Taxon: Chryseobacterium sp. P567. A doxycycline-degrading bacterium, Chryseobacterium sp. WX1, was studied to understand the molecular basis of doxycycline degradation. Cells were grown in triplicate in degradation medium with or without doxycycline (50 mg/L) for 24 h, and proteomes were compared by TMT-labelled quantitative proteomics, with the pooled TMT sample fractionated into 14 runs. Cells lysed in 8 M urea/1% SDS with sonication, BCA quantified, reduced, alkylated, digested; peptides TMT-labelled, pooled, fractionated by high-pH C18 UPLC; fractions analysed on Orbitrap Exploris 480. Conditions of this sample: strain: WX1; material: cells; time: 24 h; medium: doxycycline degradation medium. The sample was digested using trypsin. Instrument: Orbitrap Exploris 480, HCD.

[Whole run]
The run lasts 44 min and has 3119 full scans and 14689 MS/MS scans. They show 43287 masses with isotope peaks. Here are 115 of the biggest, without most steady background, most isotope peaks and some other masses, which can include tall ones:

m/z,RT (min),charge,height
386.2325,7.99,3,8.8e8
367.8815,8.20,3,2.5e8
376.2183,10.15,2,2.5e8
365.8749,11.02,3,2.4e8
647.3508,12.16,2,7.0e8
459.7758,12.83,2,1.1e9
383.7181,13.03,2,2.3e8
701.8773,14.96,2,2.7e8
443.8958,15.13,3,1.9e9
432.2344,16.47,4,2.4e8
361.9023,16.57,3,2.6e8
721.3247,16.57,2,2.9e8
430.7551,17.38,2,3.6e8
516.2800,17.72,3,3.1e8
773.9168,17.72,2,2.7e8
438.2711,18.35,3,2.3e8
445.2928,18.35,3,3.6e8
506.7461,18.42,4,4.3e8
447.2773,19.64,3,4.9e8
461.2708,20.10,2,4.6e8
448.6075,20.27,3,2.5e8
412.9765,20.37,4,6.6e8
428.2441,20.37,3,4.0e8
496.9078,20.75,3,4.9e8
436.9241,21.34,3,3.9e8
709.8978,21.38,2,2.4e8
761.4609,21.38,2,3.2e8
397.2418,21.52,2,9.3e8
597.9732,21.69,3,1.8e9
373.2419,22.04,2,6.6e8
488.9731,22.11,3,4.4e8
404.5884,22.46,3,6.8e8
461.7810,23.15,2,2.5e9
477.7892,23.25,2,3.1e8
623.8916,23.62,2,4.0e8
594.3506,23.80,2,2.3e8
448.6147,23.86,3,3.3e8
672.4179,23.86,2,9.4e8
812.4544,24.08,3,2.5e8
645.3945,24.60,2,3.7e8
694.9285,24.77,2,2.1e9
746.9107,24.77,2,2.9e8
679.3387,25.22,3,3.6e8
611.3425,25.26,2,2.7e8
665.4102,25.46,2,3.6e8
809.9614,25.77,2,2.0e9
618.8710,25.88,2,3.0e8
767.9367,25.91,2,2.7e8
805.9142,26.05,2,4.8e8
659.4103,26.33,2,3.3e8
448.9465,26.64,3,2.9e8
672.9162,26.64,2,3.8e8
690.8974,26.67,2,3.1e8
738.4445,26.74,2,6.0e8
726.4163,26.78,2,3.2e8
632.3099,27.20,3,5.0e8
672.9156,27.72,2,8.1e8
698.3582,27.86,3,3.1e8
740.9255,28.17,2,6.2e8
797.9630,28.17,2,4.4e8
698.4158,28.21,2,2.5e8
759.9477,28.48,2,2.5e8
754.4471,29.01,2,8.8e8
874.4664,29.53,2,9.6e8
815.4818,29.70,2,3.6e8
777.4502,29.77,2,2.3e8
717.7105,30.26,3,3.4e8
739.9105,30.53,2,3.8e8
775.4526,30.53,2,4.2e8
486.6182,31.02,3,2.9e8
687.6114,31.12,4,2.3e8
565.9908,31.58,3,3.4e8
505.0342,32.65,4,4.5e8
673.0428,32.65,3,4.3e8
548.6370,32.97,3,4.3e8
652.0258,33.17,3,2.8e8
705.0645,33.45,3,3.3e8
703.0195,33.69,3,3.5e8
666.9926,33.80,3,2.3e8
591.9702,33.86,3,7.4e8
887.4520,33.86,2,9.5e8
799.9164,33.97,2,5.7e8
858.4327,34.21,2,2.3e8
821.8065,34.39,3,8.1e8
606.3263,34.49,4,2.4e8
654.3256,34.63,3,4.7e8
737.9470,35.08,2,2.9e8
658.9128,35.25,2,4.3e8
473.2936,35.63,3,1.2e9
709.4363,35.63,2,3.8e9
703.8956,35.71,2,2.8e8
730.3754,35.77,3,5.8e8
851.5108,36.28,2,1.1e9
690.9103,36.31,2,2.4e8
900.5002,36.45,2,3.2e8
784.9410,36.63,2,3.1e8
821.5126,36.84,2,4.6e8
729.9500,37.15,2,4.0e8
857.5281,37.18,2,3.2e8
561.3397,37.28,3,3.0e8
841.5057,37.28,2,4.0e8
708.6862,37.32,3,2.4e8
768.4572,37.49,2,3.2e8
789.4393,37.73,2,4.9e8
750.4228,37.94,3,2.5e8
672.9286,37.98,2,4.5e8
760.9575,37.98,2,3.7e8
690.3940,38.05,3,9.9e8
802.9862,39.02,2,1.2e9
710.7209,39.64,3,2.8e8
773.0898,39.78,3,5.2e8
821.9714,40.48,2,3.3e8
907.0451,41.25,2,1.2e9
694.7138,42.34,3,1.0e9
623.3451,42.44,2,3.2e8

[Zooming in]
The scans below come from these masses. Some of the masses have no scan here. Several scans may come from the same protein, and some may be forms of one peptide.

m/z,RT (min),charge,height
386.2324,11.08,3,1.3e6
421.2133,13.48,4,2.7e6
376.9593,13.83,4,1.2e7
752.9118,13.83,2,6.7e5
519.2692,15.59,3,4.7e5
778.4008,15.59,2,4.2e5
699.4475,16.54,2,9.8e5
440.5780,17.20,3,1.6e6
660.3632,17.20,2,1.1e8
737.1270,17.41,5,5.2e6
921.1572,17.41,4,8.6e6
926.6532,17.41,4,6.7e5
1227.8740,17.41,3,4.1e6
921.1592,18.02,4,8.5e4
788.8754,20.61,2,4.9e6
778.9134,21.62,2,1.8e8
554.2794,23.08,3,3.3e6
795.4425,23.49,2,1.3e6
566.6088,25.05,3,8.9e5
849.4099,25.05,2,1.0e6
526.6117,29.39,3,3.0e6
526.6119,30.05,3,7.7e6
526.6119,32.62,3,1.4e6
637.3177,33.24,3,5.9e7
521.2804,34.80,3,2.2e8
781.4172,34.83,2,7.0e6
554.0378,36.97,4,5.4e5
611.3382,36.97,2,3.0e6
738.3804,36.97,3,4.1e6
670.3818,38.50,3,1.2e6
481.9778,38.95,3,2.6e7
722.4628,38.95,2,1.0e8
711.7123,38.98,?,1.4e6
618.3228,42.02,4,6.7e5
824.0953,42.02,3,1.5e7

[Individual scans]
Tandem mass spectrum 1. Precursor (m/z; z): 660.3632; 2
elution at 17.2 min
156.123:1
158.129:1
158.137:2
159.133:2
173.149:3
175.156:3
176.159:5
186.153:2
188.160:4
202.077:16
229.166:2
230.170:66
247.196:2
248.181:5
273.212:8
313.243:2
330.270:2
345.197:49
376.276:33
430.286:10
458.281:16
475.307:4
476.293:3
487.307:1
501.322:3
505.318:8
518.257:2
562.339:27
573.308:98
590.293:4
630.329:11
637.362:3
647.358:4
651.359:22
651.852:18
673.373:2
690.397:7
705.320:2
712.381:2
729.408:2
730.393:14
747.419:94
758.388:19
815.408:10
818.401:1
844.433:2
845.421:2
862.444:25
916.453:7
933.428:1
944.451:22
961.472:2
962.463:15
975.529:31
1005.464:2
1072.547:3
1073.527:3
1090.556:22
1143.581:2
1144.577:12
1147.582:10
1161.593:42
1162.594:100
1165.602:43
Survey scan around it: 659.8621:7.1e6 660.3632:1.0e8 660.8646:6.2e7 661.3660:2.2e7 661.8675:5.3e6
Best candidate: [TMT6plex]-DLDGQGEK[TMT6plex]
Confidence: secure, 99%
Fragment ions: 230.170 -> cleaved tag, 345.197 -> b1, 376.276 -> y1, 430.286 -> a2, 458.281 -> b2, 487.307 -> y2-H2O, 505.318 -> y2, 562.339 -> y3, 573.308 -> b3, 630.329 -> b4, 651.359 -> p-H2O^2+, 651.852 -> p-NH3^2+, 673.373 -> y4-NH3, 690.397 -> y4, 729.408 -> y5-H2O, 730.393 -> y5-NH3, 747.419 -> y5, 758.388 -> b5, 815.408 -> b6, 844.433 -> y6-H2O, 845.421 -> y6-NH3, 862.444 -> y6, 916.453 -> a7, 944.451 -> b7, 975.529 -> y7

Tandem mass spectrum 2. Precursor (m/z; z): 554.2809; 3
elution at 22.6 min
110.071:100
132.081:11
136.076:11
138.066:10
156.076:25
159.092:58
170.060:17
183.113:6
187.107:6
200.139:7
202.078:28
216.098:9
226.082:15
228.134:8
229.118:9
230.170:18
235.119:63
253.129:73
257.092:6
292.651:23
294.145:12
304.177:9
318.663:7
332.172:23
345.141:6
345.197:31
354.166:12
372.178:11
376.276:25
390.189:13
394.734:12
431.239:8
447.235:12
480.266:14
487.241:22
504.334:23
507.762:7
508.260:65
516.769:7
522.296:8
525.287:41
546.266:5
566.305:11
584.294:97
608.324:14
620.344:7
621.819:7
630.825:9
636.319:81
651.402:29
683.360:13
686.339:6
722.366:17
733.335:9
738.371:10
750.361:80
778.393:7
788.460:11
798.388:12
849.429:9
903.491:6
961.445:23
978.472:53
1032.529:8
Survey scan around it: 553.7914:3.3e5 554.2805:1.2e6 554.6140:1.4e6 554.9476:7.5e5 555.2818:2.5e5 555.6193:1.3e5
Best candidate: [TMT6plex]-DYQNLDVPPHPH
Confidence: secure, 99%
Fragment ions: 110.071 -> Imm-H, 136.076 -> Imm-Y, 138.066 -> y1-H2O, 156.076 -> y1, 200.139 -> internal NL-CO, 228.134 -> internal NL, 229.118 -> internal LD, 230.170 -> cleaved tag, 235.119 -> y2-H2O, 253.129 -> y2, 292.651 -> y5^2+, 332.172 -> internal PPH, 345.197 -> b1, 372.178 -> y3-H2O, 390.189 -> y3, 431.239 -> internal VPPH, 447.235 -> y8-H2O^2+, 480.266 -> a2, 487.241 -> y4, 508.260 -> b2, 584.294 -> y5, 608.324 -> a3, 636.319 -> b3, 683.360 -> y6, 722.366 -> a4, 733.335 -> b4-NH3, 750.361 -> b4, 798.388 -> y7, 961.445 -> b6-NH3, 978.472 -> b6

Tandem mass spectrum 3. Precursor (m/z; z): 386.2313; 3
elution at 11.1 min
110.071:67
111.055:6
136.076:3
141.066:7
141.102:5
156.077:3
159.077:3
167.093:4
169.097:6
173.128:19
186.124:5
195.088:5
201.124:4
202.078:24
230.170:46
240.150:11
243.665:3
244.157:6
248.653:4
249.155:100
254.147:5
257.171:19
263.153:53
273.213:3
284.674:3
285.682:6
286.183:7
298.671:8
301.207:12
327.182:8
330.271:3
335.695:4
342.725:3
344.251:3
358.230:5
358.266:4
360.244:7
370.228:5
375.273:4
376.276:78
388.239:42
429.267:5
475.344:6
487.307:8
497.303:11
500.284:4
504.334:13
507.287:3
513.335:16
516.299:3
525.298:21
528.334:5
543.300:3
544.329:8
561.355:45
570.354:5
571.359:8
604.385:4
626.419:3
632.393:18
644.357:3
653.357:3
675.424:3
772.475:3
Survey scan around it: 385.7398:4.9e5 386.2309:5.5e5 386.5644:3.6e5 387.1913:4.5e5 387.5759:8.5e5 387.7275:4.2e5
Best candidate: [TMT6plex]-ASHAGQK[TMT6plex]
Confidence: secure, 99%
Fragment ions: 110.071 -> Imm-H, 230.170 -> cleaved tag, 244.157 -> y2-NH3^2+, 254.147 -> b3-H2O^2+, 263.153 -> b3^2+, 273.213 -> a1, 298.671 -> b4^2+, 301.207 -> b1, 327.182 -> b5^2+, 358.266 -> y1-H2O, 360.244 -> a2, 370.228 -> b2-H2O, 376.276 -> y1, 388.239 -> b2, 487.307 -> y2-NH3, 497.303 -> a3, 504.334 -> y2, 507.287 -> b3-H2O, 525.298 -> b3, 544.329 -> y3-NH3, 561.355 -> y3, 632.393 -> y4, 653.357 -> b5

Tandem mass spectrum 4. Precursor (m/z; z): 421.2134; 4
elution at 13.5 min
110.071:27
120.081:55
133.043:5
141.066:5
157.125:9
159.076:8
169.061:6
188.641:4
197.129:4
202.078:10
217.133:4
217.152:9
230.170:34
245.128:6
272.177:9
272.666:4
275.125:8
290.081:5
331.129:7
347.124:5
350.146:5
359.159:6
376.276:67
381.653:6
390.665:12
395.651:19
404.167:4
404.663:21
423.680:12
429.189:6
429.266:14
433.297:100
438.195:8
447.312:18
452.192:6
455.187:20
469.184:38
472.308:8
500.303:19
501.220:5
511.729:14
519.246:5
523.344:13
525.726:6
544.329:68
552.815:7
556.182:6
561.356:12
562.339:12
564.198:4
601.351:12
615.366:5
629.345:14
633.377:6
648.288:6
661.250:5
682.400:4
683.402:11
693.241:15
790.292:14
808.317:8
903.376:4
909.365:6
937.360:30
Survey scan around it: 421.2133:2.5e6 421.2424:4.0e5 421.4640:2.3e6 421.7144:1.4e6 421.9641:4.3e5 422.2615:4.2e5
Best candidate: FPHHEC[Carbamidomethyl]EIAQGK[TMT6plex]
Confidence: secure, 99%
Fragment ions: 110.071 -> Imm-H, 120.081 -> Imm-F, 133.043 -> Imm-C(cam), 188.641 -> y1^2+, 217.133 -> a2, 217.152 -> y2^2+, 230.170 -> cleaved tag, 245.128 -> b2, 272.666 -> y3-NH3^2+, 275.125 -> internal HH, 290.081 -> internal EC[Carbamidomethyl], 376.276 -> y1, 404.167 -> internal HHE, 404.663 -> b6^2+, 433.297 -> y2, 469.184 -> b7^2+, 501.220 -> internal PHHE, 519.246 -> b4, 525.726 -> b8^2+, 544.329 -> y3-NH3, 556.182 -> internal HEC[Carbamidomethyl]E, 561.356 -> y3, 564.198 -> internal HHEC[Carbamidomethyl], 615.366 -> y4-NH3, 648.288 -> b5, 661.250 -> internal PHHEC[Carbamidomethyl], 790.292 -> internal PHHEC[Carbamidomethyl]E, 808.317 -> b6, 909.365 -> a7, 937.360 -> b7

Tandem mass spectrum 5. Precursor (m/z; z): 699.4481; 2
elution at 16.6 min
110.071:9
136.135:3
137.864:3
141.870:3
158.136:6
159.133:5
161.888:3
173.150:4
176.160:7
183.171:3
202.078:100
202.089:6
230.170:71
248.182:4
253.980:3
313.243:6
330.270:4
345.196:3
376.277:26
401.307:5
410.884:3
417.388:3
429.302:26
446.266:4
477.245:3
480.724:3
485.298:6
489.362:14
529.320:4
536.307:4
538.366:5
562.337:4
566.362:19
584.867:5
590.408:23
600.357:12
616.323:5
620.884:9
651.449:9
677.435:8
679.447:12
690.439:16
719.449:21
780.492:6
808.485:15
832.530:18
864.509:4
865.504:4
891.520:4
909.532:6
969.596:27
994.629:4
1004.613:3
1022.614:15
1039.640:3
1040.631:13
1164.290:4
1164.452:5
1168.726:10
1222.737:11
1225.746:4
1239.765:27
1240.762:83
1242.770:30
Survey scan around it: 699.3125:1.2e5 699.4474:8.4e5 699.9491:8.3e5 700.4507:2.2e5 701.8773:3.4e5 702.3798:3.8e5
Best candidate: [TMT6plex]-KAHLETLK[TMT6plex]
Confidence: favoured, 75%
Could also be: K[TMT6plex]AHLETLK[TMT6plex], outside chance, 20%
Fragment ions (best match): 110.071 -> Imm-H, 230.170 -> cleaved tag, 330.270 -> a1, 376.277 -> y1, 401.307 -> a2, 429.302 -> b2, 446.266 -> b6-H2O^2+, 485.298 -> y6^2+, 489.362 -> y2, 538.366 -> a3, 566.362 -> b3, 590.408 -> y3, 651.449 -> a4, 679.447 -> b4, 690.439 -> p-H2O^2+, 719.449 -> y4, 780.492 -> a5, 808.485 -> b5, 832.530 -> y5, 891.520 -> b6-H2O, 909.532 -> b6, 969.596 -> y6, 994.629 -> a7, 1004.613 -> b7-H2O, 1022.614 -> b7, 1040.631 -> y7

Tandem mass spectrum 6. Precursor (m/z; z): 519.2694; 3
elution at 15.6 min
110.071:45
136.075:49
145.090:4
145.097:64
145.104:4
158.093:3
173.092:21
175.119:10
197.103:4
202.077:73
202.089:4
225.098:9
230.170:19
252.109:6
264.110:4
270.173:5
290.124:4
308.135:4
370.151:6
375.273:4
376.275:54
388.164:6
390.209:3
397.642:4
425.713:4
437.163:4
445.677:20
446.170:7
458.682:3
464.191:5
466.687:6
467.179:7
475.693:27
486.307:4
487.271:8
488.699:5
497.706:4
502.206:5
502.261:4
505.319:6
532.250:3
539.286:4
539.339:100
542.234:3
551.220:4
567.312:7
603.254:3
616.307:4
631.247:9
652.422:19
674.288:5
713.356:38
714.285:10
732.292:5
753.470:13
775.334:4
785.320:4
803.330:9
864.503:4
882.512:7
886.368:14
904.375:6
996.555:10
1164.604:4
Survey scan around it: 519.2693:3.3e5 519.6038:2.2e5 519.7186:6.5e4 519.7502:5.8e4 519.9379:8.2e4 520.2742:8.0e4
Best candidate: TAYSHNETIYK[TMT6plex]
Confidence: secure, 99%
Fragment ions: 110.071 -> Imm-H, 136.075 -> Imm-Y, 145.097 -> a2, 173.092 -> b2, 197.103 -> internal SH-CO, 225.098 -> internal SH, 230.170 -> cleaved tag, 252.109 -> internal HN, 270.173 -> y2^2+, 370.151 -> internal YSH-H2O, 376.275 -> y1, 388.164 -> internal YSH, 502.206 -> internal YSHN, 539.339 -> y2, 542.234 -> b5-H2O, 567.312 -> y7^2+, 652.422 -> y3, 674.288 -> b6, 753.470 -> y4, 775.334 -> a7, 785.320 -> b7-H2O, 803.330 -> b7, 864.503 -> y5-H2O, 882.512 -> y5, 886.368 -> b8-H2O, 904.375 -> b8, 996.555 -> y6

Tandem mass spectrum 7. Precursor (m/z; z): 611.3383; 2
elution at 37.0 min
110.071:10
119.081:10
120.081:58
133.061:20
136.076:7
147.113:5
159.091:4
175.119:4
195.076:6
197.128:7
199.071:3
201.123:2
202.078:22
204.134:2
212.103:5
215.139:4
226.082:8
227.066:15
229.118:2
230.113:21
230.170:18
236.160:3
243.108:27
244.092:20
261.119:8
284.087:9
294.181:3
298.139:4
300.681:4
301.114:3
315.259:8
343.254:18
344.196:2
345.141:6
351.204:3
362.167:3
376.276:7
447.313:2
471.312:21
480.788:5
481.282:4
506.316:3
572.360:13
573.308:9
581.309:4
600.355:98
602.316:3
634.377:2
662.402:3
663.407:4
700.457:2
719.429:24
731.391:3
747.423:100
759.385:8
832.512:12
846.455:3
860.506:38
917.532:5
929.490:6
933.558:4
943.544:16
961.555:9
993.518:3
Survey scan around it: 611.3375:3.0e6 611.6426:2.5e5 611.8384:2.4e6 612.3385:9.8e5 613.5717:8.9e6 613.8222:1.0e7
Best candidate: [TMT6plex]-IQEFLTQN
Confidence: secure, 99%
Fragment ions: 120.081 -> Imm-F, 133.061 -> y1, 197.128 -> internal LT-H2O, 212.103 -> internal TQ-H2O, 215.139 -> internal LT, 230.113 -> internal TQ, 230.170 -> cleaved tag, 243.108 -> y2-H2O, 244.092 -> y2-NH3, 261.119 -> y2, 315.259 -> a1, 343.254 -> b1, 345.141 -> y3-NH3, 362.167 -> y3, 471.312 -> b2, 572.360 -> a3, 600.355 -> b3, 719.429 -> a4, 747.423 -> b4, 832.512 -> a5, 860.506 -> b5, 933.558 -> a6, 943.544 -> b6-H2O, 961.555 -> b6

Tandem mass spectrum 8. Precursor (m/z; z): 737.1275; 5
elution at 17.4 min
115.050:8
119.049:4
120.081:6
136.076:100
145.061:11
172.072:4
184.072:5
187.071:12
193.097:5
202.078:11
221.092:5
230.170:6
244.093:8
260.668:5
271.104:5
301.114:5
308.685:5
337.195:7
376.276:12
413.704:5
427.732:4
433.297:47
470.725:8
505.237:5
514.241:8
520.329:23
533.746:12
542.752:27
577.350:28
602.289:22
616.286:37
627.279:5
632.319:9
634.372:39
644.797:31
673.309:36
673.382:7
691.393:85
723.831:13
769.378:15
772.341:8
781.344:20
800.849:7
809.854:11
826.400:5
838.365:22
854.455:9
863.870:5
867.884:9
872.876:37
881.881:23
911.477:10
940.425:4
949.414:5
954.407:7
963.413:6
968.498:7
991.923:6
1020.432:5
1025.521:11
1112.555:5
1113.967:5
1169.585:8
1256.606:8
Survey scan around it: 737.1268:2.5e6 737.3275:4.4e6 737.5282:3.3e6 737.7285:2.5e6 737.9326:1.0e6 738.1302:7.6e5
Best candidate: [TMT6plex]-GGSGGSHGGGSGFGGESGGSYGGGEEASGSGGGYGGGSGK[TMT6plex]
Confidence: secure, 99%
Fragment ions: 115.050 -> internal GG, 120.081 -> Imm-F, 136.076 -> Imm-Y, 145.061 -> internal GS, 172.072 -> internal GGG, 187.071 -> internal GE, 193.097 -> internal YG-CO, 221.092 -> internal YG, 230.170 -> cleaved tag, 244.093 -> internal GGE, 260.668 -> y3^2+, 301.114 -> internal GGGE, 308.685 -> y5-H2O^2+, 337.195 -> y6-H2O^2+, 376.276 -> y1, 413.704 -> b8^2+, 427.732 -> y7^2+, 433.297 -> y2, 470.725 -> b10^2+, 505.237 -> b11-H2O^2+, 514.241 -> b11^2+, 520.329 -> y3, 533.746 -> b12-H2O^2+, 542.752 -> b12^2+, 577.350 -> y4, 616.286 -> b13^2+, 632.319 -> b6, 634.372 -> y5, 644.797 -> b14^2+, 673.309 -> b15^2+, 673.382 -> y6-H2O, 691.393 -> y6, 769.378 -> b7, 772.341 -> b17-H2O^2+, 781.344 -> b17^2+, 800.849 -> b18-H2O^2+, 809.854 -> b18^2+, 826.400 -> b8, 838.365 -> b19^2+, 854.455 -> y7, 872.876 -> b20-H2O^2+, 881.881 -> b20^2+, 911.477 -> y8, 954.407 -> b21-H2O^2+, 963.413 -> b21^2+, 968.498 -> y9, 991.923 -> b22^2+, 1020.432 -> b23^2+, 1025.521 -> y10, 1112.555 -> y11, 1256.606 -> y13

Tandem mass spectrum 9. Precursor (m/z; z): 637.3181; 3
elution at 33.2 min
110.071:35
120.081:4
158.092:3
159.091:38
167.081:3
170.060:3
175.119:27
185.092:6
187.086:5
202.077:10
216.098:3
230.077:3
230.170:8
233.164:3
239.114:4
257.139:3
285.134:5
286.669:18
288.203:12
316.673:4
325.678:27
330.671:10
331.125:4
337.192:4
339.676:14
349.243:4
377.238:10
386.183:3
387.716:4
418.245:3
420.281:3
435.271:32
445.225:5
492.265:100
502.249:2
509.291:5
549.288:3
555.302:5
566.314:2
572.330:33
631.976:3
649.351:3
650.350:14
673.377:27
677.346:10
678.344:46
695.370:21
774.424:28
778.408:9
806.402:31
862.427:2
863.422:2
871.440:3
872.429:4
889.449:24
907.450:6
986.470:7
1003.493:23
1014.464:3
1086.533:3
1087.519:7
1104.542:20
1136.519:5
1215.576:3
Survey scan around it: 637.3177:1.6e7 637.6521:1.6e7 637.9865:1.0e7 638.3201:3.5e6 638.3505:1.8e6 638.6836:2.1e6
Best candidate: [TMT6plex]-FDWQTNDTTHFIR
Confidence: secure, 99%
Fragment ions: 110.071 -> Imm-H, 120.081 -> Imm-F, 158.092 -> y1-NH3, 159.091 -> Imm-W, 175.119 -> y1, 216.098 -> internal TN, 230.077 -> internal ND, 230.170 -> cleaved tag, 239.114 -> internal TH, 257.139 -> internal HF-CO, 285.134 -> internal HF, 286.669 -> y4^2+, 288.203 -> y2, 331.125 -> internal TND, 337.192 -> y5^2+, 349.243 -> a1, 377.238 -> b1, 386.183 -> internal THF, 387.716 -> y6^2+, 418.245 -> y3-NH3, 435.271 -> y3, 445.225 -> y7^2+, 492.265 -> b2, 502.249 -> y8^2+, 555.302 -> y4-NH3, 572.330 -> y4, 650.350 -> a3, 673.377 -> y5, 678.344 -> b3, 774.424 -> y6, 778.408 -> a4, 806.402 -> b4, 871.440 -> y7-H2O, 872.429 -> y7-NH3, 889.449 -> y7, 907.450 -> b5, 986.470 -> y8-NH3, 1003.493 -> y8, 1086.533 -> y9-H2O, 1087.519 -> y9-NH3, 1104.542 -> y9, 1136.519 -> b7, 1215.576 -> y10-NH3

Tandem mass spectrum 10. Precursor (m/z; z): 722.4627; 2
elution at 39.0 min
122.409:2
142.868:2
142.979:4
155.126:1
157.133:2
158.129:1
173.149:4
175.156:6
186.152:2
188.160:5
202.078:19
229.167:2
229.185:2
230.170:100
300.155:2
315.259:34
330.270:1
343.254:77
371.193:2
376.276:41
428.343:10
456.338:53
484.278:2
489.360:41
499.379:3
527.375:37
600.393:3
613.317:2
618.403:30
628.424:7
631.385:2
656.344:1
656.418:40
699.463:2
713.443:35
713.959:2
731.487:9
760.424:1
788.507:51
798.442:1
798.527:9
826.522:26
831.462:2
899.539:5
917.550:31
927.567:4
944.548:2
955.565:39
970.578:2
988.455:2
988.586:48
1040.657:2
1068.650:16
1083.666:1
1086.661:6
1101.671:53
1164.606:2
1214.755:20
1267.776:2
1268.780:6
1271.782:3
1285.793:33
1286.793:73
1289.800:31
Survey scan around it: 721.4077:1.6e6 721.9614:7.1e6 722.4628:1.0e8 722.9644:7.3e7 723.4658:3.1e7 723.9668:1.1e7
Best candidate: [TMT6plex]-LLAEGIELK[TMT6plex]
Confidence: secure, 99%
Fragment ions: 230.170 -> cleaved tag, 300.155 -> internal EGI, 315.259 -> a1, 343.254 -> b1, 371.193 -> internal LAEG, 376.276 -> y1, 428.343 -> a2, 456.338 -> b2, 489.360 -> y2, 499.379 -> a3, 527.375 -> b3, 600.393 -> y3-H2O, 618.403 -> y3, 628.424 -> a4, 656.418 -> b4, 713.443 -> b5, 731.487 -> y4, 788.507 -> y5, 798.527 -> a6, 826.522 -> b6, 899.539 -> y6-H2O, 917.550 -> y6, 927.567 -> a7, 955.565 -> b7, 970.578 -> y7-H2O, 988.586 -> y7, 1040.657 -> a8, 1068.650 -> b8, 1083.666 -> y8-H2O, 1101.671 -> y8

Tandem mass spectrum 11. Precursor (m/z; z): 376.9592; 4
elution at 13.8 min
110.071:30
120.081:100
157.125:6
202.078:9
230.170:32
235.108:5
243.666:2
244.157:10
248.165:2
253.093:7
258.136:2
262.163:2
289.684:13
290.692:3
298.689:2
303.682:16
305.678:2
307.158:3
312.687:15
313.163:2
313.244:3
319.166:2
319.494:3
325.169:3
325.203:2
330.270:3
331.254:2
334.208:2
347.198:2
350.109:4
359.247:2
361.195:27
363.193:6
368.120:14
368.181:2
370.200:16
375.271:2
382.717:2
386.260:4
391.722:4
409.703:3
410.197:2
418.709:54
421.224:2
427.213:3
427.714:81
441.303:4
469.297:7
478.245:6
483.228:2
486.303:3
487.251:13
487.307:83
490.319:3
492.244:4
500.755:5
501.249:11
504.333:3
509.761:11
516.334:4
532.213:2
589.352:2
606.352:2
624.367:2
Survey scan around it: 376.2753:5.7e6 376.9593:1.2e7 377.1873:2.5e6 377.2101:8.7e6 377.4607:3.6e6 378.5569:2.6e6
Best candidate: EK[TMT6plex]HDDFQK[TMT6plex]
Confidence: probable, 90%
Fragment ions: 110.071 -> Imm-H, 120.081 -> Imm-F, 230.170 -> cleaved tag, 244.157 -> b2^2+, 253.093 -> internal HD, 303.682 -> b3-H2O^2+, 312.687 -> b3^2+, 359.247 -> y1-NH3, 361.195 -> b4-H2O^2+, 368.120 -> internal HDD, 370.200 -> b4^2+, 418.709 -> b5-H2O^2+, 427.714 -> b5^2+, 469.297 -> b2-H2O, 487.307 -> b2, 492.244 -> b6-H2O^2+, 500.755 -> y6-H2O^2+, 501.249 -> b6^2+, 504.333 -> y2, 509.761 -> y6^2+, 606.352 -> b3-H2O, 624.367 -> b3

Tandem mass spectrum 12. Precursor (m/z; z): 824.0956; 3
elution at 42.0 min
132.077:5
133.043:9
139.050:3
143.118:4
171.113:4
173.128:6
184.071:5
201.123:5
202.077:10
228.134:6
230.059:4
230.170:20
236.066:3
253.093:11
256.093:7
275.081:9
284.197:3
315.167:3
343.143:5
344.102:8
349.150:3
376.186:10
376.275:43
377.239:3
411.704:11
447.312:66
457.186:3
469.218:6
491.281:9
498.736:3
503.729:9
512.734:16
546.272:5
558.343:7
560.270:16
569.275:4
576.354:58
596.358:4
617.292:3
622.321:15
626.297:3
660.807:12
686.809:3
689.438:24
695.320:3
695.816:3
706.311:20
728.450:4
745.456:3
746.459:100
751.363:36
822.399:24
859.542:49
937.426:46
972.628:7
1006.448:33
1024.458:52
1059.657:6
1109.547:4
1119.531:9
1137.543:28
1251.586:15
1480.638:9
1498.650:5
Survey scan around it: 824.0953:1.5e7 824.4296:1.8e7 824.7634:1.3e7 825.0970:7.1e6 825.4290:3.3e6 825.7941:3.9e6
Best candidate: [TMT6plex]-FNMEADSLNC[Carbamidomethyl]SILGLEAK[TMT6plex]
Confidence: secure, 99%
Fragment ions: 133.043 -> Imm-C(cam), 143.118 -> internal LG-CO, 171.113 -> internal LG, 173.128 -> internal SL-CO, 201.123 -> internal SL, 228.134 -> internal LN, 230.170 -> cleaved tag, 275.081 -> internal NC[Carbamidomethyl], 284.197 -> internal ILG, 315.167 -> internal SLN, 376.275 -> y1, 377.239 -> b1, 447.312 -> y2, 491.281 -> b2, 558.343 -> y3-H2O, 576.354 -> y3, 622.321 -> b3, 689.438 -> y4, 728.450 -> y5-H2O, 746.459 -> y5, 751.363 -> b4, 822.399 -> b5, 859.542 -> y6, 937.426 -> b6, 972.628 -> y7, 1006.448 -> b7-H2O, 1024.458 -> b7, 1059.657 -> y8, 1109.547 -> a8, 1119.531 -> b8-H2O, 1137.543 -> b8, 1251.586 -> b9, 1480.638 -> b11-H2O, 1498.650 -> b11

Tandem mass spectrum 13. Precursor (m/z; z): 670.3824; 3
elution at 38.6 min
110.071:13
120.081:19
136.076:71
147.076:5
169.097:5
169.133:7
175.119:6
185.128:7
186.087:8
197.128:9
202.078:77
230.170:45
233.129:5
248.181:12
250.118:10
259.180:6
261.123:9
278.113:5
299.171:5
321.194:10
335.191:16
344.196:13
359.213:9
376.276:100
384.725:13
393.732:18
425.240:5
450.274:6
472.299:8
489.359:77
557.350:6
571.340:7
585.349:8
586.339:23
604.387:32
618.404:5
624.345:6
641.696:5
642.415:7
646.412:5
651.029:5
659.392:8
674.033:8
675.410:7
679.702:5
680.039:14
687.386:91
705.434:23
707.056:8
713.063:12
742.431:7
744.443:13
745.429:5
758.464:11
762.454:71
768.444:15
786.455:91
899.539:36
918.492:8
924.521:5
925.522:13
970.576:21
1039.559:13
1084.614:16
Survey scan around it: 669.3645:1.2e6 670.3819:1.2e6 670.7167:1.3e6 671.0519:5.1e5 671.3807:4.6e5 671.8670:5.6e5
Best candidate: [TMT6plex]-ELNTVLANYGTDLK[TMT6plex]
Confidence: secure, 99%
Fragment ions: 136.076 -> Imm-Y, 185.128 -> internal LA, 186.087 -> internal AN, 230.170 -> cleaved tag, 250.118 -> internal NY-CO, 278.113 -> internal NY, 299.171 -> internal LAN, 359.213 -> b1, 376.276 -> y1, 472.299 -> b2, 489.359 -> y2, 586.339 -> b3, 604.387 -> y3, 659.392 -> a4, 687.386 -> b4, 705.434 -> y4, 744.443 -> y5-H2O, 745.429 -> y5-NH3, 758.464 -> a5, 762.454 -> y5, 768.444 -> b5-H2O, 786.455 -> b5, 899.539 -> b6, 925.522 -> y6, 970.576 -> b7, 1039.559 -> y7, 1084.614 -> b8

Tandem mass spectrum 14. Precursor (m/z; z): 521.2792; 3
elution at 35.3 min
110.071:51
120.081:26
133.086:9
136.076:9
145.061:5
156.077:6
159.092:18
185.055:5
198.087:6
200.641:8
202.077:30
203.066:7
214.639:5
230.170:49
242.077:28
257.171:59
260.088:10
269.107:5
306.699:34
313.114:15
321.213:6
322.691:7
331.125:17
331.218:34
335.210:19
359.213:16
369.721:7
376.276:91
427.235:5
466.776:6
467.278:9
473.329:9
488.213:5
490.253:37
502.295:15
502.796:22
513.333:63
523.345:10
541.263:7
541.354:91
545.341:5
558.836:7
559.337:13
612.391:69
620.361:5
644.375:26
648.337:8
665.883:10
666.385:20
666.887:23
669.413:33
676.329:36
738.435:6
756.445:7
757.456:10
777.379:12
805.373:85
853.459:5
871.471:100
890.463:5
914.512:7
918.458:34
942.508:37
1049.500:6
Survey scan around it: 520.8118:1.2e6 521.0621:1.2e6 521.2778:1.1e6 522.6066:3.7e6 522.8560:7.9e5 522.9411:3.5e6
Best candidate: [TMT6plex]-EMWELMHK[TMT6plex]
Confidence: secure, 99%
Fragment ions: 110.071 -> Imm-H, 159.092 -> Imm-W, 230.170 -> cleaved tag, 257.171 -> y2^2+, 269.107 -> internal MH, 322.691 -> y3^2+, 331.218 -> a1, 359.213 -> b1, 376.276 -> y1, 490.253 -> b2, 513.333 -> y2, 644.375 -> y3, 648.337 -> a3, 676.329 -> b3, 757.456 -> y4, 777.379 -> a4, 805.373 -> b4, 890.463 -> a5, 918.458 -> b5, 1049.500 -> b6

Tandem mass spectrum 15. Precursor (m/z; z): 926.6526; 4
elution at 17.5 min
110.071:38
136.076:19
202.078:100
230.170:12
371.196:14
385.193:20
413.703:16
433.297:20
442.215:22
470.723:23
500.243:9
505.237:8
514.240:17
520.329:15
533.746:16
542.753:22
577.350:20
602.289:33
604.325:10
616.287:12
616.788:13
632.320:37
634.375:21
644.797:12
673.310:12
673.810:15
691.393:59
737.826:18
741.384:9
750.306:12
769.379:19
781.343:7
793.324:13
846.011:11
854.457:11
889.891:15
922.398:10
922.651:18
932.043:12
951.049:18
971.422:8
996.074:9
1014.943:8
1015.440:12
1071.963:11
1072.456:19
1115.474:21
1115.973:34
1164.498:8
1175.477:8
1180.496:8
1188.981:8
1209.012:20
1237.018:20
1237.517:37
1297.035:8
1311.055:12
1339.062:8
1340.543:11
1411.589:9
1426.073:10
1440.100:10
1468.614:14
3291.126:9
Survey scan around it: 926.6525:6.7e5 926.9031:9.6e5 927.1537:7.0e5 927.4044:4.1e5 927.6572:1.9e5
Compared with scan 8, this peptide measures about 21.98 Da heavier. Recurring here: scan 8's b15^2+, b17^2+, y2, y3, y4, y5, y6 and y7.
Best candidate: [TMT6plex]-GGSGGSHGGGSGFGGESGGSYGGGEEASGSGGGYGGGSGK[TMT6plex] with a sodium ion in place of a proton (+21.982 Da); the site is not settled
Confidence: probable, 90%
Fragment ions: 110.071 -> Imm-H, 136.076 -> Imm-Y, 230.170 -> cleaved tag, 385.193 -> b7^2+, 413.703 -> b8^2+, 433.297 -> y2, 442.215 -> b9^2+, 470.723 -> b10^2+, 505.237 -> b11-H2O^2+, 514.240 -> b11^2+, 520.329 -> y3, 533.746 -> b12-H2O^2+, 542.753 -> b12^2+, 577.350 -> y4, 604.325 -> a6, 616.287 -> b13^2+, 616.788 -> b13^2+ isotope, 632.320 -> b6, 634.375 -> y5, 644.797 -> b14^2+, 673.310 -> b15^2+, 673.810 -> b15^2+ isotope, 691.393 -> y6, 737.826 -> b16^2+, 741.384 -> a7, 769.379 -> b7, 781.343 -> b17^2+, 854.457 -> y7, 889.891 -> y19^2+, 922.398 -> p-NH3^4+, 922.651 -> p-NH3^4+ isotope, 971.422 -> y20^2+, 1014.943 -> y21^2+, 1015.440 -> y21^2+ isotope, 1071.963 -> y23^2+, 1072.456 -> y23^2+ isotope, 1115.474 -> y24^2+, 1115.973 -> y24^2+ isotope, 1188.981 -> b26^2+, 1237.018 -> y27^2+, 1237.517 -> y27^2+ isotope, 1339.062 -> y29^2+

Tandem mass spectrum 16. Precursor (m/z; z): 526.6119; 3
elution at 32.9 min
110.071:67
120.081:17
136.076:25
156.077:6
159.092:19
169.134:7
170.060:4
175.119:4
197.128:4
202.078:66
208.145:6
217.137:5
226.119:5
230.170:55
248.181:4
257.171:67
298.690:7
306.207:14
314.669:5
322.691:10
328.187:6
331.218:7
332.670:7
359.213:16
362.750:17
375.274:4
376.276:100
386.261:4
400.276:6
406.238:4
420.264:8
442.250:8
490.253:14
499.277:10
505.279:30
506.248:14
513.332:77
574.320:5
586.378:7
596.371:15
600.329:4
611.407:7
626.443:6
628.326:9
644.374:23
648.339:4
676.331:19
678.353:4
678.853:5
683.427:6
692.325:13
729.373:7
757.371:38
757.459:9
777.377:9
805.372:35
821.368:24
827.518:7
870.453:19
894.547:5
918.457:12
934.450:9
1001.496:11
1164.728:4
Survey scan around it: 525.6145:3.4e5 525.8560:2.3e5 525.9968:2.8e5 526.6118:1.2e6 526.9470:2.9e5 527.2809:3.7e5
Against scan 14, this peptide measures about 16.00 Da heavier. The peaks in common include that scan's b1, y1, y2, y2^2+, y3, y3^2+ and y4. Moved by the same mass: scan 14's b2 to 506.248, b3 to 692.325, b4 to 821.368, b5 to 934.450.
Best candidate: [TMT6plex]-EM[Oxidation]WELMHK[TMT6plex]
Confidence: secure, 98%
Fragment ions: 110.071 -> Imm-H, 159.092 -> Imm-W, 230.170 -> cleaved tag, 257.171 -> y2^2+, 322.691 -> y3^2+, 331.218 -> a1, 359.213 -> b1, 376.276 -> y1, 442.250 -> b2-CH4SO, 505.279 -> p-CH4SO^3+, 506.248 -> b2, 513.332 -> y2, 628.326 -> b3-CH4SO, 644.374 -> y3, 692.325 -> b3, 757.371 -> b4-CH4SO, 757.459 -> y4, 821.368 -> b4, 870.453 -> b5-CH4SO, 934.450 -> b5, 1001.496 -> b6-CH4SO

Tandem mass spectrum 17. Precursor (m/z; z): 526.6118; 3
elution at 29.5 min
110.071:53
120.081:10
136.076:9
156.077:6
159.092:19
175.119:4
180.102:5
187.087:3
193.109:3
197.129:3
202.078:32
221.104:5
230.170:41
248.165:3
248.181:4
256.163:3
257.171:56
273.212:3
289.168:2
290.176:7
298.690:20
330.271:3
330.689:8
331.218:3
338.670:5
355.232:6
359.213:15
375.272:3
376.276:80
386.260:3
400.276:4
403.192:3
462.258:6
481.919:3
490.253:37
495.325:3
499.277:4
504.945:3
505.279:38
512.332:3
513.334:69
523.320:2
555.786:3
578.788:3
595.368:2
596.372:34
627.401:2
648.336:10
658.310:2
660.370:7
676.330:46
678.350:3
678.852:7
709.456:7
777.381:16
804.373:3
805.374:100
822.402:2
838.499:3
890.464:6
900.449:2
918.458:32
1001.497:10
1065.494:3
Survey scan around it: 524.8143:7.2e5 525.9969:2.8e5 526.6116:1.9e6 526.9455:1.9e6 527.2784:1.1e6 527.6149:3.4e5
The same precursor as scan 16, but 3 min earlier. A modification may sit on another residue here, which would move the fragments between the two sites. The peaks in common include that scan's b1, y1, y2 and y2^2+.
Best candidate: [TMT6plex]-EMWELM[Oxidation]HK[TMT6plex]
Confidence: secure, 99%
Fragment ions: 110.071 -> Imm-H, 159.092 -> Imm-W, 230.170 -> cleaved tag, 257.171 -> y2^2+, 298.690 -> y3-CH4SO^2+, 330.689 -> y3^2+, 331.218 -> a1, 359.213 -> b1, 376.276 -> y1, 462.258 -> a2, 490.253 -> b2, 495.325 -> y2-H2O, 505.279 -> p-CH4SO^3+, 513.334 -> y2, 596.372 -> y3-CH4SO, 648.336 -> a3, 660.370 -> y3, 676.330 -> b3, 709.456 -> y4-CH4SO, 777.381 -> a4, 805.374 -> b4, 838.499 -> y5-CH4SO, 890.464 -> a5, 900.449 -> b5-H2O, 918.458 -> b5, 1001.497 -> b6-CH4SO, 1065.494 -> b6

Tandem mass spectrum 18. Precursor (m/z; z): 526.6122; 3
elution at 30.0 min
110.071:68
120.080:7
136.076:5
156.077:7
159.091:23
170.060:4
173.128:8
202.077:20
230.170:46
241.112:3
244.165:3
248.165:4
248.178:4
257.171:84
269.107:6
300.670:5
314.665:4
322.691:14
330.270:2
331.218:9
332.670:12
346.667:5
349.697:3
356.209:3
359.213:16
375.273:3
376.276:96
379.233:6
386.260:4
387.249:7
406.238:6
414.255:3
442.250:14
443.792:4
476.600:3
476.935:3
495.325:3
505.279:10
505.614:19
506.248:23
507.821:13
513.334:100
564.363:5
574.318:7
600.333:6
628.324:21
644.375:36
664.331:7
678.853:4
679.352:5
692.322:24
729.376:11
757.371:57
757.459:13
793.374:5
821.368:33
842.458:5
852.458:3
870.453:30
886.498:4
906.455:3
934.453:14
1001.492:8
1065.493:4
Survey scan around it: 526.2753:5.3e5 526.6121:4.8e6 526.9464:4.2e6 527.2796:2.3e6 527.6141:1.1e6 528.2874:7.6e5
The same precursor as scan 16, but 3 min earlier. The peaks in common include that scan's b4, b5, y1, y2, y2^2+, y3, y3^2+ and y4.
Best candidate: [TMT6plex]-EM[Oxidation]WELMHK[TMT6plex]
Confidence: secure, 99%
Fragment ions: 110.071 -> Imm-H, 159.091 -> Imm-W, 230.170 -> cleaved tag, 241.112 -> internal MH-CO, 257.171 -> y2^2+, 269.107 -> internal MH, 322.691 -> y3^2+, 331.218 -> a1, 359.213 -> b1, 376.276 -> y1, 379.233 -> y4^2+, 442.250 -> b2-CH4SO, 495.325 -> y2-H2O, 505.279 -> p-CH4SO^3+, 506.248 -> b2, 513.334 -> y2, 644.375 -> y3, 664.331 -> a3, 692.322 -> b3, 757.371 -> b4-CH4SO, 757.459 -> y4, 793.374 -> a4, 821.368 -> b4, 870.453 -> b5-CH4SO, 886.498 -> y5, 906.455 -> a5, 934.453 -> b5, 1001.492 -> b6-CH4SO, 1065.493 -> b6

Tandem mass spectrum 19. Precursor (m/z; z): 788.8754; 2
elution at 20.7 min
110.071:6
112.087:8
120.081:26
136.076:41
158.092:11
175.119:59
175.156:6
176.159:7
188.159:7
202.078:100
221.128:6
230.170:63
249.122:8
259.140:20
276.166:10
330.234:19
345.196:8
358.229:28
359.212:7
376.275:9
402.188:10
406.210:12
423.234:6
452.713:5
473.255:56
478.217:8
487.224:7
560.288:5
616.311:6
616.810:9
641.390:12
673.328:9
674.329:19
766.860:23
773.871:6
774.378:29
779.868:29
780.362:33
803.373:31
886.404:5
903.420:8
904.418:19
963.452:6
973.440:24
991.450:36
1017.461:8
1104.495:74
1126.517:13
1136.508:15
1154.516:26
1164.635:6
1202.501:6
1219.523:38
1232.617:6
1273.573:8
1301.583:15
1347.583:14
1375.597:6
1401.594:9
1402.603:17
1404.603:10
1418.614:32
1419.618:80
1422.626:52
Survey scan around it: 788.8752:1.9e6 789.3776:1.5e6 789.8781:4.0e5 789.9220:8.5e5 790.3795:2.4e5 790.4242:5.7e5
Best candidate: [TMT6plex]-QDSNETSYFTR
Confidence: secure, 99%
Fragment ions: 112.087 -> Imm-R-NH3, 120.081 -> Imm-F, 136.076 -> Imm-Y, 158.092 -> y1-NH3, 175.119 -> y1, 221.128 -> internal FT-CO, 230.170 -> cleaved tag, 249.122 -> internal FT, 259.140 -> y2-NH3, 276.166 -> y2, 330.234 -> a1, 358.229 -> b1, 406.210 -> y3-NH3, 423.234 -> y3, 473.255 -> b2, 560.288 -> b3, 673.328 -> y5, 674.329 -> b4, 774.378 -> y6, 779.868 -> p-H2O^2+, 780.362 -> p-NH3^2+, 803.373 -> b5, 886.404 -> b6-H2O, 903.420 -> y7, 904.418 -> b6, 963.452 -> a7, 973.440 -> b7-H2O, 991.450 -> b7, 1017.461 -> y8, 1104.495 -> y9, 1126.517 -> a8, 1136.508 -> b8-H2O, 1154.516 -> b8, 1202.501 -> y10-NH3, 1219.523 -> y10, 1301.583 -> b9

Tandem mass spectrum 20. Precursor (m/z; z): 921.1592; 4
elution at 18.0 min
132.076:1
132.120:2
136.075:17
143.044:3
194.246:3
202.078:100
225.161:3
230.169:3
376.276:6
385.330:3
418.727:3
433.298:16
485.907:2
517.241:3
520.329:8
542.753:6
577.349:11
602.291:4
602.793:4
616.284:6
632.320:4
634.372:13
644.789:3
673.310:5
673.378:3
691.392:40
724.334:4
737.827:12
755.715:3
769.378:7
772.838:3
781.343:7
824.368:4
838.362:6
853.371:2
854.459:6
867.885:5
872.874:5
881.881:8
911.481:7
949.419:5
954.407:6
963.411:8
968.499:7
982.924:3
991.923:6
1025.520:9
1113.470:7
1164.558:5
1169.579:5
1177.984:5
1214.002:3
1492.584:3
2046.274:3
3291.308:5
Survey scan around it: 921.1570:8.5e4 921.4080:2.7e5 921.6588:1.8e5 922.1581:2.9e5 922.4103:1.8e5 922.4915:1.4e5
The same neutral mass as scan 8, at another charge. The peaks in common include that scan's y3, y4, y5, y6, y7, y8, y9 and y10.
Best candidate: [TMT6plex]-GGSGGSHGGGSGFGGESGGSYGGGEEASGSGGGYGGGSGK[TMT6plex]
Confidence: secure, 99%
Fragment ions: 136.075 -> Imm-Y, 230.169 -> cleaved tag, 376.276 -> y1, 418.727 -> y7-H2O^2+, 433.298 -> y2, 520.329 -> y3, 542.753 -> b12^2+, 577.349 -> y4, 616.284 -> b13^2+, 632.320 -> b6, 634.372 -> y5, 644.789 -> b14^2+, 673.310 -> b15^2+, 673.378 -> y6-H2O, 691.392 -> y6, 737.827 -> b16^2+, 769.378 -> b7, 781.343 -> b17^2+, 838.362 -> b19^2+, 854.459 -> y7, 872.874 -> b20-H2O^2+, 881.881 -> b20^2+, 911.481 -> y8, 954.407 -> b21-H2O^2+, 963.411 -> b21^2+, 968.499 -> y9, 982.924 -> b22-H2O^2+, 991.923 -> b22^2+, 1025.520 -> y10, 1113.470 -> b25^2+, 1169.579 -> y12, 1177.984 -> b26^2+

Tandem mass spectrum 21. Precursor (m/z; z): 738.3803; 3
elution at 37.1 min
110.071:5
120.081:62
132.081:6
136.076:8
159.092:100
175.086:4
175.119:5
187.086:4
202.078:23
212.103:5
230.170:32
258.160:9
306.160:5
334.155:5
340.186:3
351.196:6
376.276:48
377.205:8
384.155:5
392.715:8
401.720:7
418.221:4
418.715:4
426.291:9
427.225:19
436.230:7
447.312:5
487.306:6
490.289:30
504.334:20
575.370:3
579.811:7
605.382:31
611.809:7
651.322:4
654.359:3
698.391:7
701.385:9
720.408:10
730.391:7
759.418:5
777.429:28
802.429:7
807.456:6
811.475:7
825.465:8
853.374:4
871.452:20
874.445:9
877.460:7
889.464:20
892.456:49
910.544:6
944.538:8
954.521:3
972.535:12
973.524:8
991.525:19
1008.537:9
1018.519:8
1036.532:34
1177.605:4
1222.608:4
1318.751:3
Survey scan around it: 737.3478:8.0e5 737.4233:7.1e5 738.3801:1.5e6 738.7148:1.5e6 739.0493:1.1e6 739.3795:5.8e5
Best candidate: [TMT6plex]-M[Oxidation]LPNTSFWVDGDTQK[TMT6plex]
Confidence: secure, 99%
Fragment ions: 120.081 -> Imm-F, 159.092 -> Imm-W, 212.103 -> internal PN, 230.170 -> cleaved tag, 306.160 -> internal FW-CO, 334.155 -> internal FW, 376.276 -> y1, 377.205 -> b1, 426.291 -> b2-CH4SO, 487.306 -> y2-NH3, 490.289 -> b2, 504.334 -> y2, 605.382 -> y3, 701.385 -> b4, 720.408 -> y4, 759.418 -> y5-H2O, 777.429 -> y5, 802.429 -> b5, 825.465 -> b6-CH4SO, 871.452 -> b6-H2O, 874.445 -> y6-H2O, 889.464 -> b6, 892.456 -> y6, 972.535 -> b7-CH4SO, 991.525 -> y7, 1008.537 -> a7, 1018.519 -> b7-H2O, 1036.532 -> b7, 1177.605 -> y8, 1222.608 -> b8

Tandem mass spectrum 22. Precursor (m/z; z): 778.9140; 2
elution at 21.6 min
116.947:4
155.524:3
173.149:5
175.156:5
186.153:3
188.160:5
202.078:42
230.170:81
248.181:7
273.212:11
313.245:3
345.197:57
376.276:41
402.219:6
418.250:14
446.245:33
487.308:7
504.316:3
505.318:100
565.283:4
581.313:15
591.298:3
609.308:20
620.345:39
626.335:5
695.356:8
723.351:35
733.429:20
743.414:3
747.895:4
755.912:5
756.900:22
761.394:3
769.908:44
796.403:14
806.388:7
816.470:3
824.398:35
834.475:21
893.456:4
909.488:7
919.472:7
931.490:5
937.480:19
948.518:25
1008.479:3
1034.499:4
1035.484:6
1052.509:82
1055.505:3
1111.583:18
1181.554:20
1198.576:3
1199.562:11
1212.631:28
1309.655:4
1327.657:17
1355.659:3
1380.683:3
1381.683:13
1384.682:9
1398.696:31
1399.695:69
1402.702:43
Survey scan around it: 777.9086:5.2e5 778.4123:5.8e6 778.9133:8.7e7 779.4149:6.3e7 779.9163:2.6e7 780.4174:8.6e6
Best candidate: [TMT6plex]-DTYNTIDEK[TMT6plex]
Confidence: secure, 99%
Fragment ions: 230.170 -> cleaved tag, 345.197 -> b1, 376.276 -> y1, 418.250 -> a2, 446.245 -> b2, 487.308 -> y2-H2O, 505.318 -> y2, 581.313 -> a3, 591.298 -> b3-H2O, 609.308 -> b3, 620.345 -> y3, 695.356 -> a4, 723.351 -> b4, 733.429 -> y4, 769.908 -> p-H2O^2+, 796.403 -> a5, 806.388 -> b5-H2O, 816.470 -> y5-H2O, 824.398 -> b5, 834.475 -> y5, 909.488 -> a6, 919.472 -> b6-H2O, 931.490 -> y6-NH3, 937.480 -> b6, 948.518 -> y6, 1034.499 -> b7-H2O, 1035.484 -> b7-NH3, 1052.509 -> b7, 1111.583 -> y7, 1181.554 -> b8, 1212.631 -> y8

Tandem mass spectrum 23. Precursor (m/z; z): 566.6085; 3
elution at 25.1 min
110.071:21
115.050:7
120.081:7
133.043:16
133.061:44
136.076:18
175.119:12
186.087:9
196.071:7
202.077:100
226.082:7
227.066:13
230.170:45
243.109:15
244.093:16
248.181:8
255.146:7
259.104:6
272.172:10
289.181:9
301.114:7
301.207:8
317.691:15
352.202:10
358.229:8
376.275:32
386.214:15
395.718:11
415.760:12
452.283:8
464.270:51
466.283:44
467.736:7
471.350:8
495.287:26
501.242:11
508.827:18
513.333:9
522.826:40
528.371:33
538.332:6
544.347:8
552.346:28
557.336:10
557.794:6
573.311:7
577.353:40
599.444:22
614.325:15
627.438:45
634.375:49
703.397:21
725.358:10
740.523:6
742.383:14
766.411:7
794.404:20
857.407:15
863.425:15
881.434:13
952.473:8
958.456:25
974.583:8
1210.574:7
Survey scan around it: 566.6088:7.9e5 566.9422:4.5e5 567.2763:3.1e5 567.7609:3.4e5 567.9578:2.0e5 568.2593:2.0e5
Best candidate: [TMT6plex]-AYLGC[Carbamidomethyl]SAGSNIGGQN
Confidence: secure, 99%
Fragment ions: 115.050 -> y1-H2O, 133.043 -> Imm-C(cam), 133.061 -> y1, 136.076 -> Imm-Y, 230.170 -> cleaved tag, 243.109 -> y2-H2O, 244.093 -> y2-NH3, 259.104 -> internal GSN, 301.114 -> y3-NH3, 301.207 -> b1, 464.270 -> b2, 577.353 -> b3, 634.375 -> b4, 766.411 -> a5, 794.404 -> b5, 863.425 -> b6-H2O, 881.434 -> b6, 952.473 -> b7, 1210.574 -> b10

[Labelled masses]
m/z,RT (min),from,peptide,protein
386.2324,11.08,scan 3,[TMT6plex]-ASHAGQK[TMT6plex],rplF
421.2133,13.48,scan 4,FPHHEC[Carbamidomethyl]EIAQGK[TMT6plex],cysS
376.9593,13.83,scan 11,EK[TMT6plex]HDDFQK[TMT6plex],DUF349 domain-containing protein (A0A411DPI9)
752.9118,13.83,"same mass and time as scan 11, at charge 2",EK[TMT6plex]HDDFQK[TMT6plex],DUF349 domain-containing protein (A0A411DPI9)
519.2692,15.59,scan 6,TAYSHNETIYK[TMT6plex],Vgr family protein (A0A411DJ85)
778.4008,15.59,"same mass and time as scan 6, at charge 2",TAYSHNETIYK[TMT6plex],Vgr family protein (A0A411DJ85)
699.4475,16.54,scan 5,[TMT6plex]-KAHLETLK[TMT6plex] (site uncertain),DUF349 domain-containing protein (A0A411DPI9)
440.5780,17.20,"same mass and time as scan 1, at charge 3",[TMT6plex]-DLDGQGEK[TMT6plex],cysS
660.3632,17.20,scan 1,[TMT6plex]-DLDGQGEK[TMT6plex],cysS
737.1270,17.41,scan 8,[TMT6plex]-GGSGGSHGGGSGFGGESGGSYGGGEEASGSGGGYGGGSGK[TMT6plex],"KRT9 of Homo sapiens (or a close relative), a contaminant"
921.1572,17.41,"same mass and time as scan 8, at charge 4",[TMT6plex]-GGSGGSHGGGSGFGGESGGSYGGGEEASGSGGGYGGGSGK[TMT6plex],"KRT9 of Homo sapiens (or a close relative), a contaminant"
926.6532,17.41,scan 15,"[TMT6plex]-GGSGGSHGGGSGFGGESGGSYGGGEEASGSGGGYGGGSGK[TMT6plex] plus a sodium ion in place of a proton (+21.982 Da), site not determined","KRT9 of Homo sapiens (or a close relative), a contaminant"
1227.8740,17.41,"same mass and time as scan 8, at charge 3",[TMT6plex]-GGSGGSHGGGSGFGGESGGSYGGGEEASGSGGGYGGGSGK[TMT6plex],"KRT9 of Homo sapiens (or a close relative), a contaminant"
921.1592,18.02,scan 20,[TMT6plex]-GGSGGSHGGGSGFGGESGGSYGGGEEASGSGGGYGGGSGK[TMT6plex],"KRT9 of Homo sapiens (or a close relative), a contaminant"
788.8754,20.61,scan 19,[TMT6plex]-QDSNETSYFTR,Vgr family protein (A0A411DJ85)
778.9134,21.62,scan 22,[TMT6plex]-DTYNTIDEK[TMT6plex],DUF349 domain-containing protein (A0A411DPI9)
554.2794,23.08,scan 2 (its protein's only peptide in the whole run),[TMT6plex]-DYQNLDVPPHPH,Pirin family protein (A0AAD1DWT9) (rests on one peptide)
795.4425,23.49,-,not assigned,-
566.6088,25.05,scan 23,[TMT6plex]-AYLGC[Carbamidomethyl]SAGSNIGGQN,pepE
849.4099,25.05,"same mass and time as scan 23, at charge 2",[TMT6plex]-AYLGC[Carbamidomethyl]SAGSNIGGQN,pepE
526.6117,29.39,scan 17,[TMT6plex]-EMWELM[Oxidation]HK[TMT6plex],paaZ
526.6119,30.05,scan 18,[TMT6plex]-EM[Oxidation]WELMHK[TMT6plex],paaZ
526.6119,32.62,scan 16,[TMT6plex]-EM[Oxidation]WELMHK[TMT6plex],paaZ
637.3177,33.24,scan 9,[TMT6plex]-FDWQTNDTTHFIR,Vgr family protein (A0A411DJ85)
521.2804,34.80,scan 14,[TMT6plex]-EMWELMHK[TMT6plex],paaZ
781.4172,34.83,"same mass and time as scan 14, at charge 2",[TMT6plex]-EMWELMHK[TMT6plex],paaZ
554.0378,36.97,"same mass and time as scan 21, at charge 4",[TMT6plex]-M[Oxidation]LPNTSFWVDGDTQK[TMT6plex],paaZ
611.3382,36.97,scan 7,[TMT6plex]-IQEFLTQN,pepE
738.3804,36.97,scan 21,[TMT6plex]-M[Oxidation]LPNTSFWVDGDTQK[TMT6plex],paaZ
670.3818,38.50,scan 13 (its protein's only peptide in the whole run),[TMT6plex]-ELNTVLANYGTDLK[TMT6plex],TraB/GumN family protein (A0A411DP15) (rests on one peptide)
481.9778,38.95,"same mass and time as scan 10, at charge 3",[TMT6plex]-LLAEGIELK[TMT6plex],cysS
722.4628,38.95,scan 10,[TMT6plex]-LLAEGIELK[TMT6plex],cysS
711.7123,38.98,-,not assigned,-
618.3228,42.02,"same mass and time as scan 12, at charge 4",[TMT6plex]-FNMEADSLNC[Carbamidomethyl]SILGLEAK[TMT6plex],paaZ
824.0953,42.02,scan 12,[TMT6plex]-FNMEADSLNC[Carbamidomethyl]SILGLEAK[TMT6plex],paaZ

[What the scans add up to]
- Scans 1, 4 and 10: 3 peptides of Cysteine--tRNA ligase (cysS, A0AAD0YYJ4, Chryseobacterium indologenes). These scans cover residues 183-190, 248-259 and 469-477 of its 488 residues.
- Scans 5, 11 and 22: 3 peptides of DUF349 domain-containing protein (EU348_14245, A0A411DPI9, Chryseobacterium indologenes). These scans cover residues 125-132 and 573-589 of its 599 residues.
- Scans 6, 9 and 19: 3 peptides of Vgr family protein (EU348_04380, A0A411DJ85, Chryseobacterium indologenes). These scans cover residues 279-289, 346-356 and 419-431 of its 643 residues.
- Scans 7 and 23: 2 peptides of Dipeptidase PepE (pepE, A0A411DQ97, Chryseobacterium indologenes). These scans cover residues 116-130 and 177-184 of its 230 residues.
- Scans 12, 14, 16, 17, 18 and 21: 3 peptides of Phenylacetic acid degradation bifunctional protein PaaZ (paaZ, A0A411DSJ9, Chryseobacterium indologenes). These scans cover residues 117-131, 253-270 and 811-818 of its 831 residues.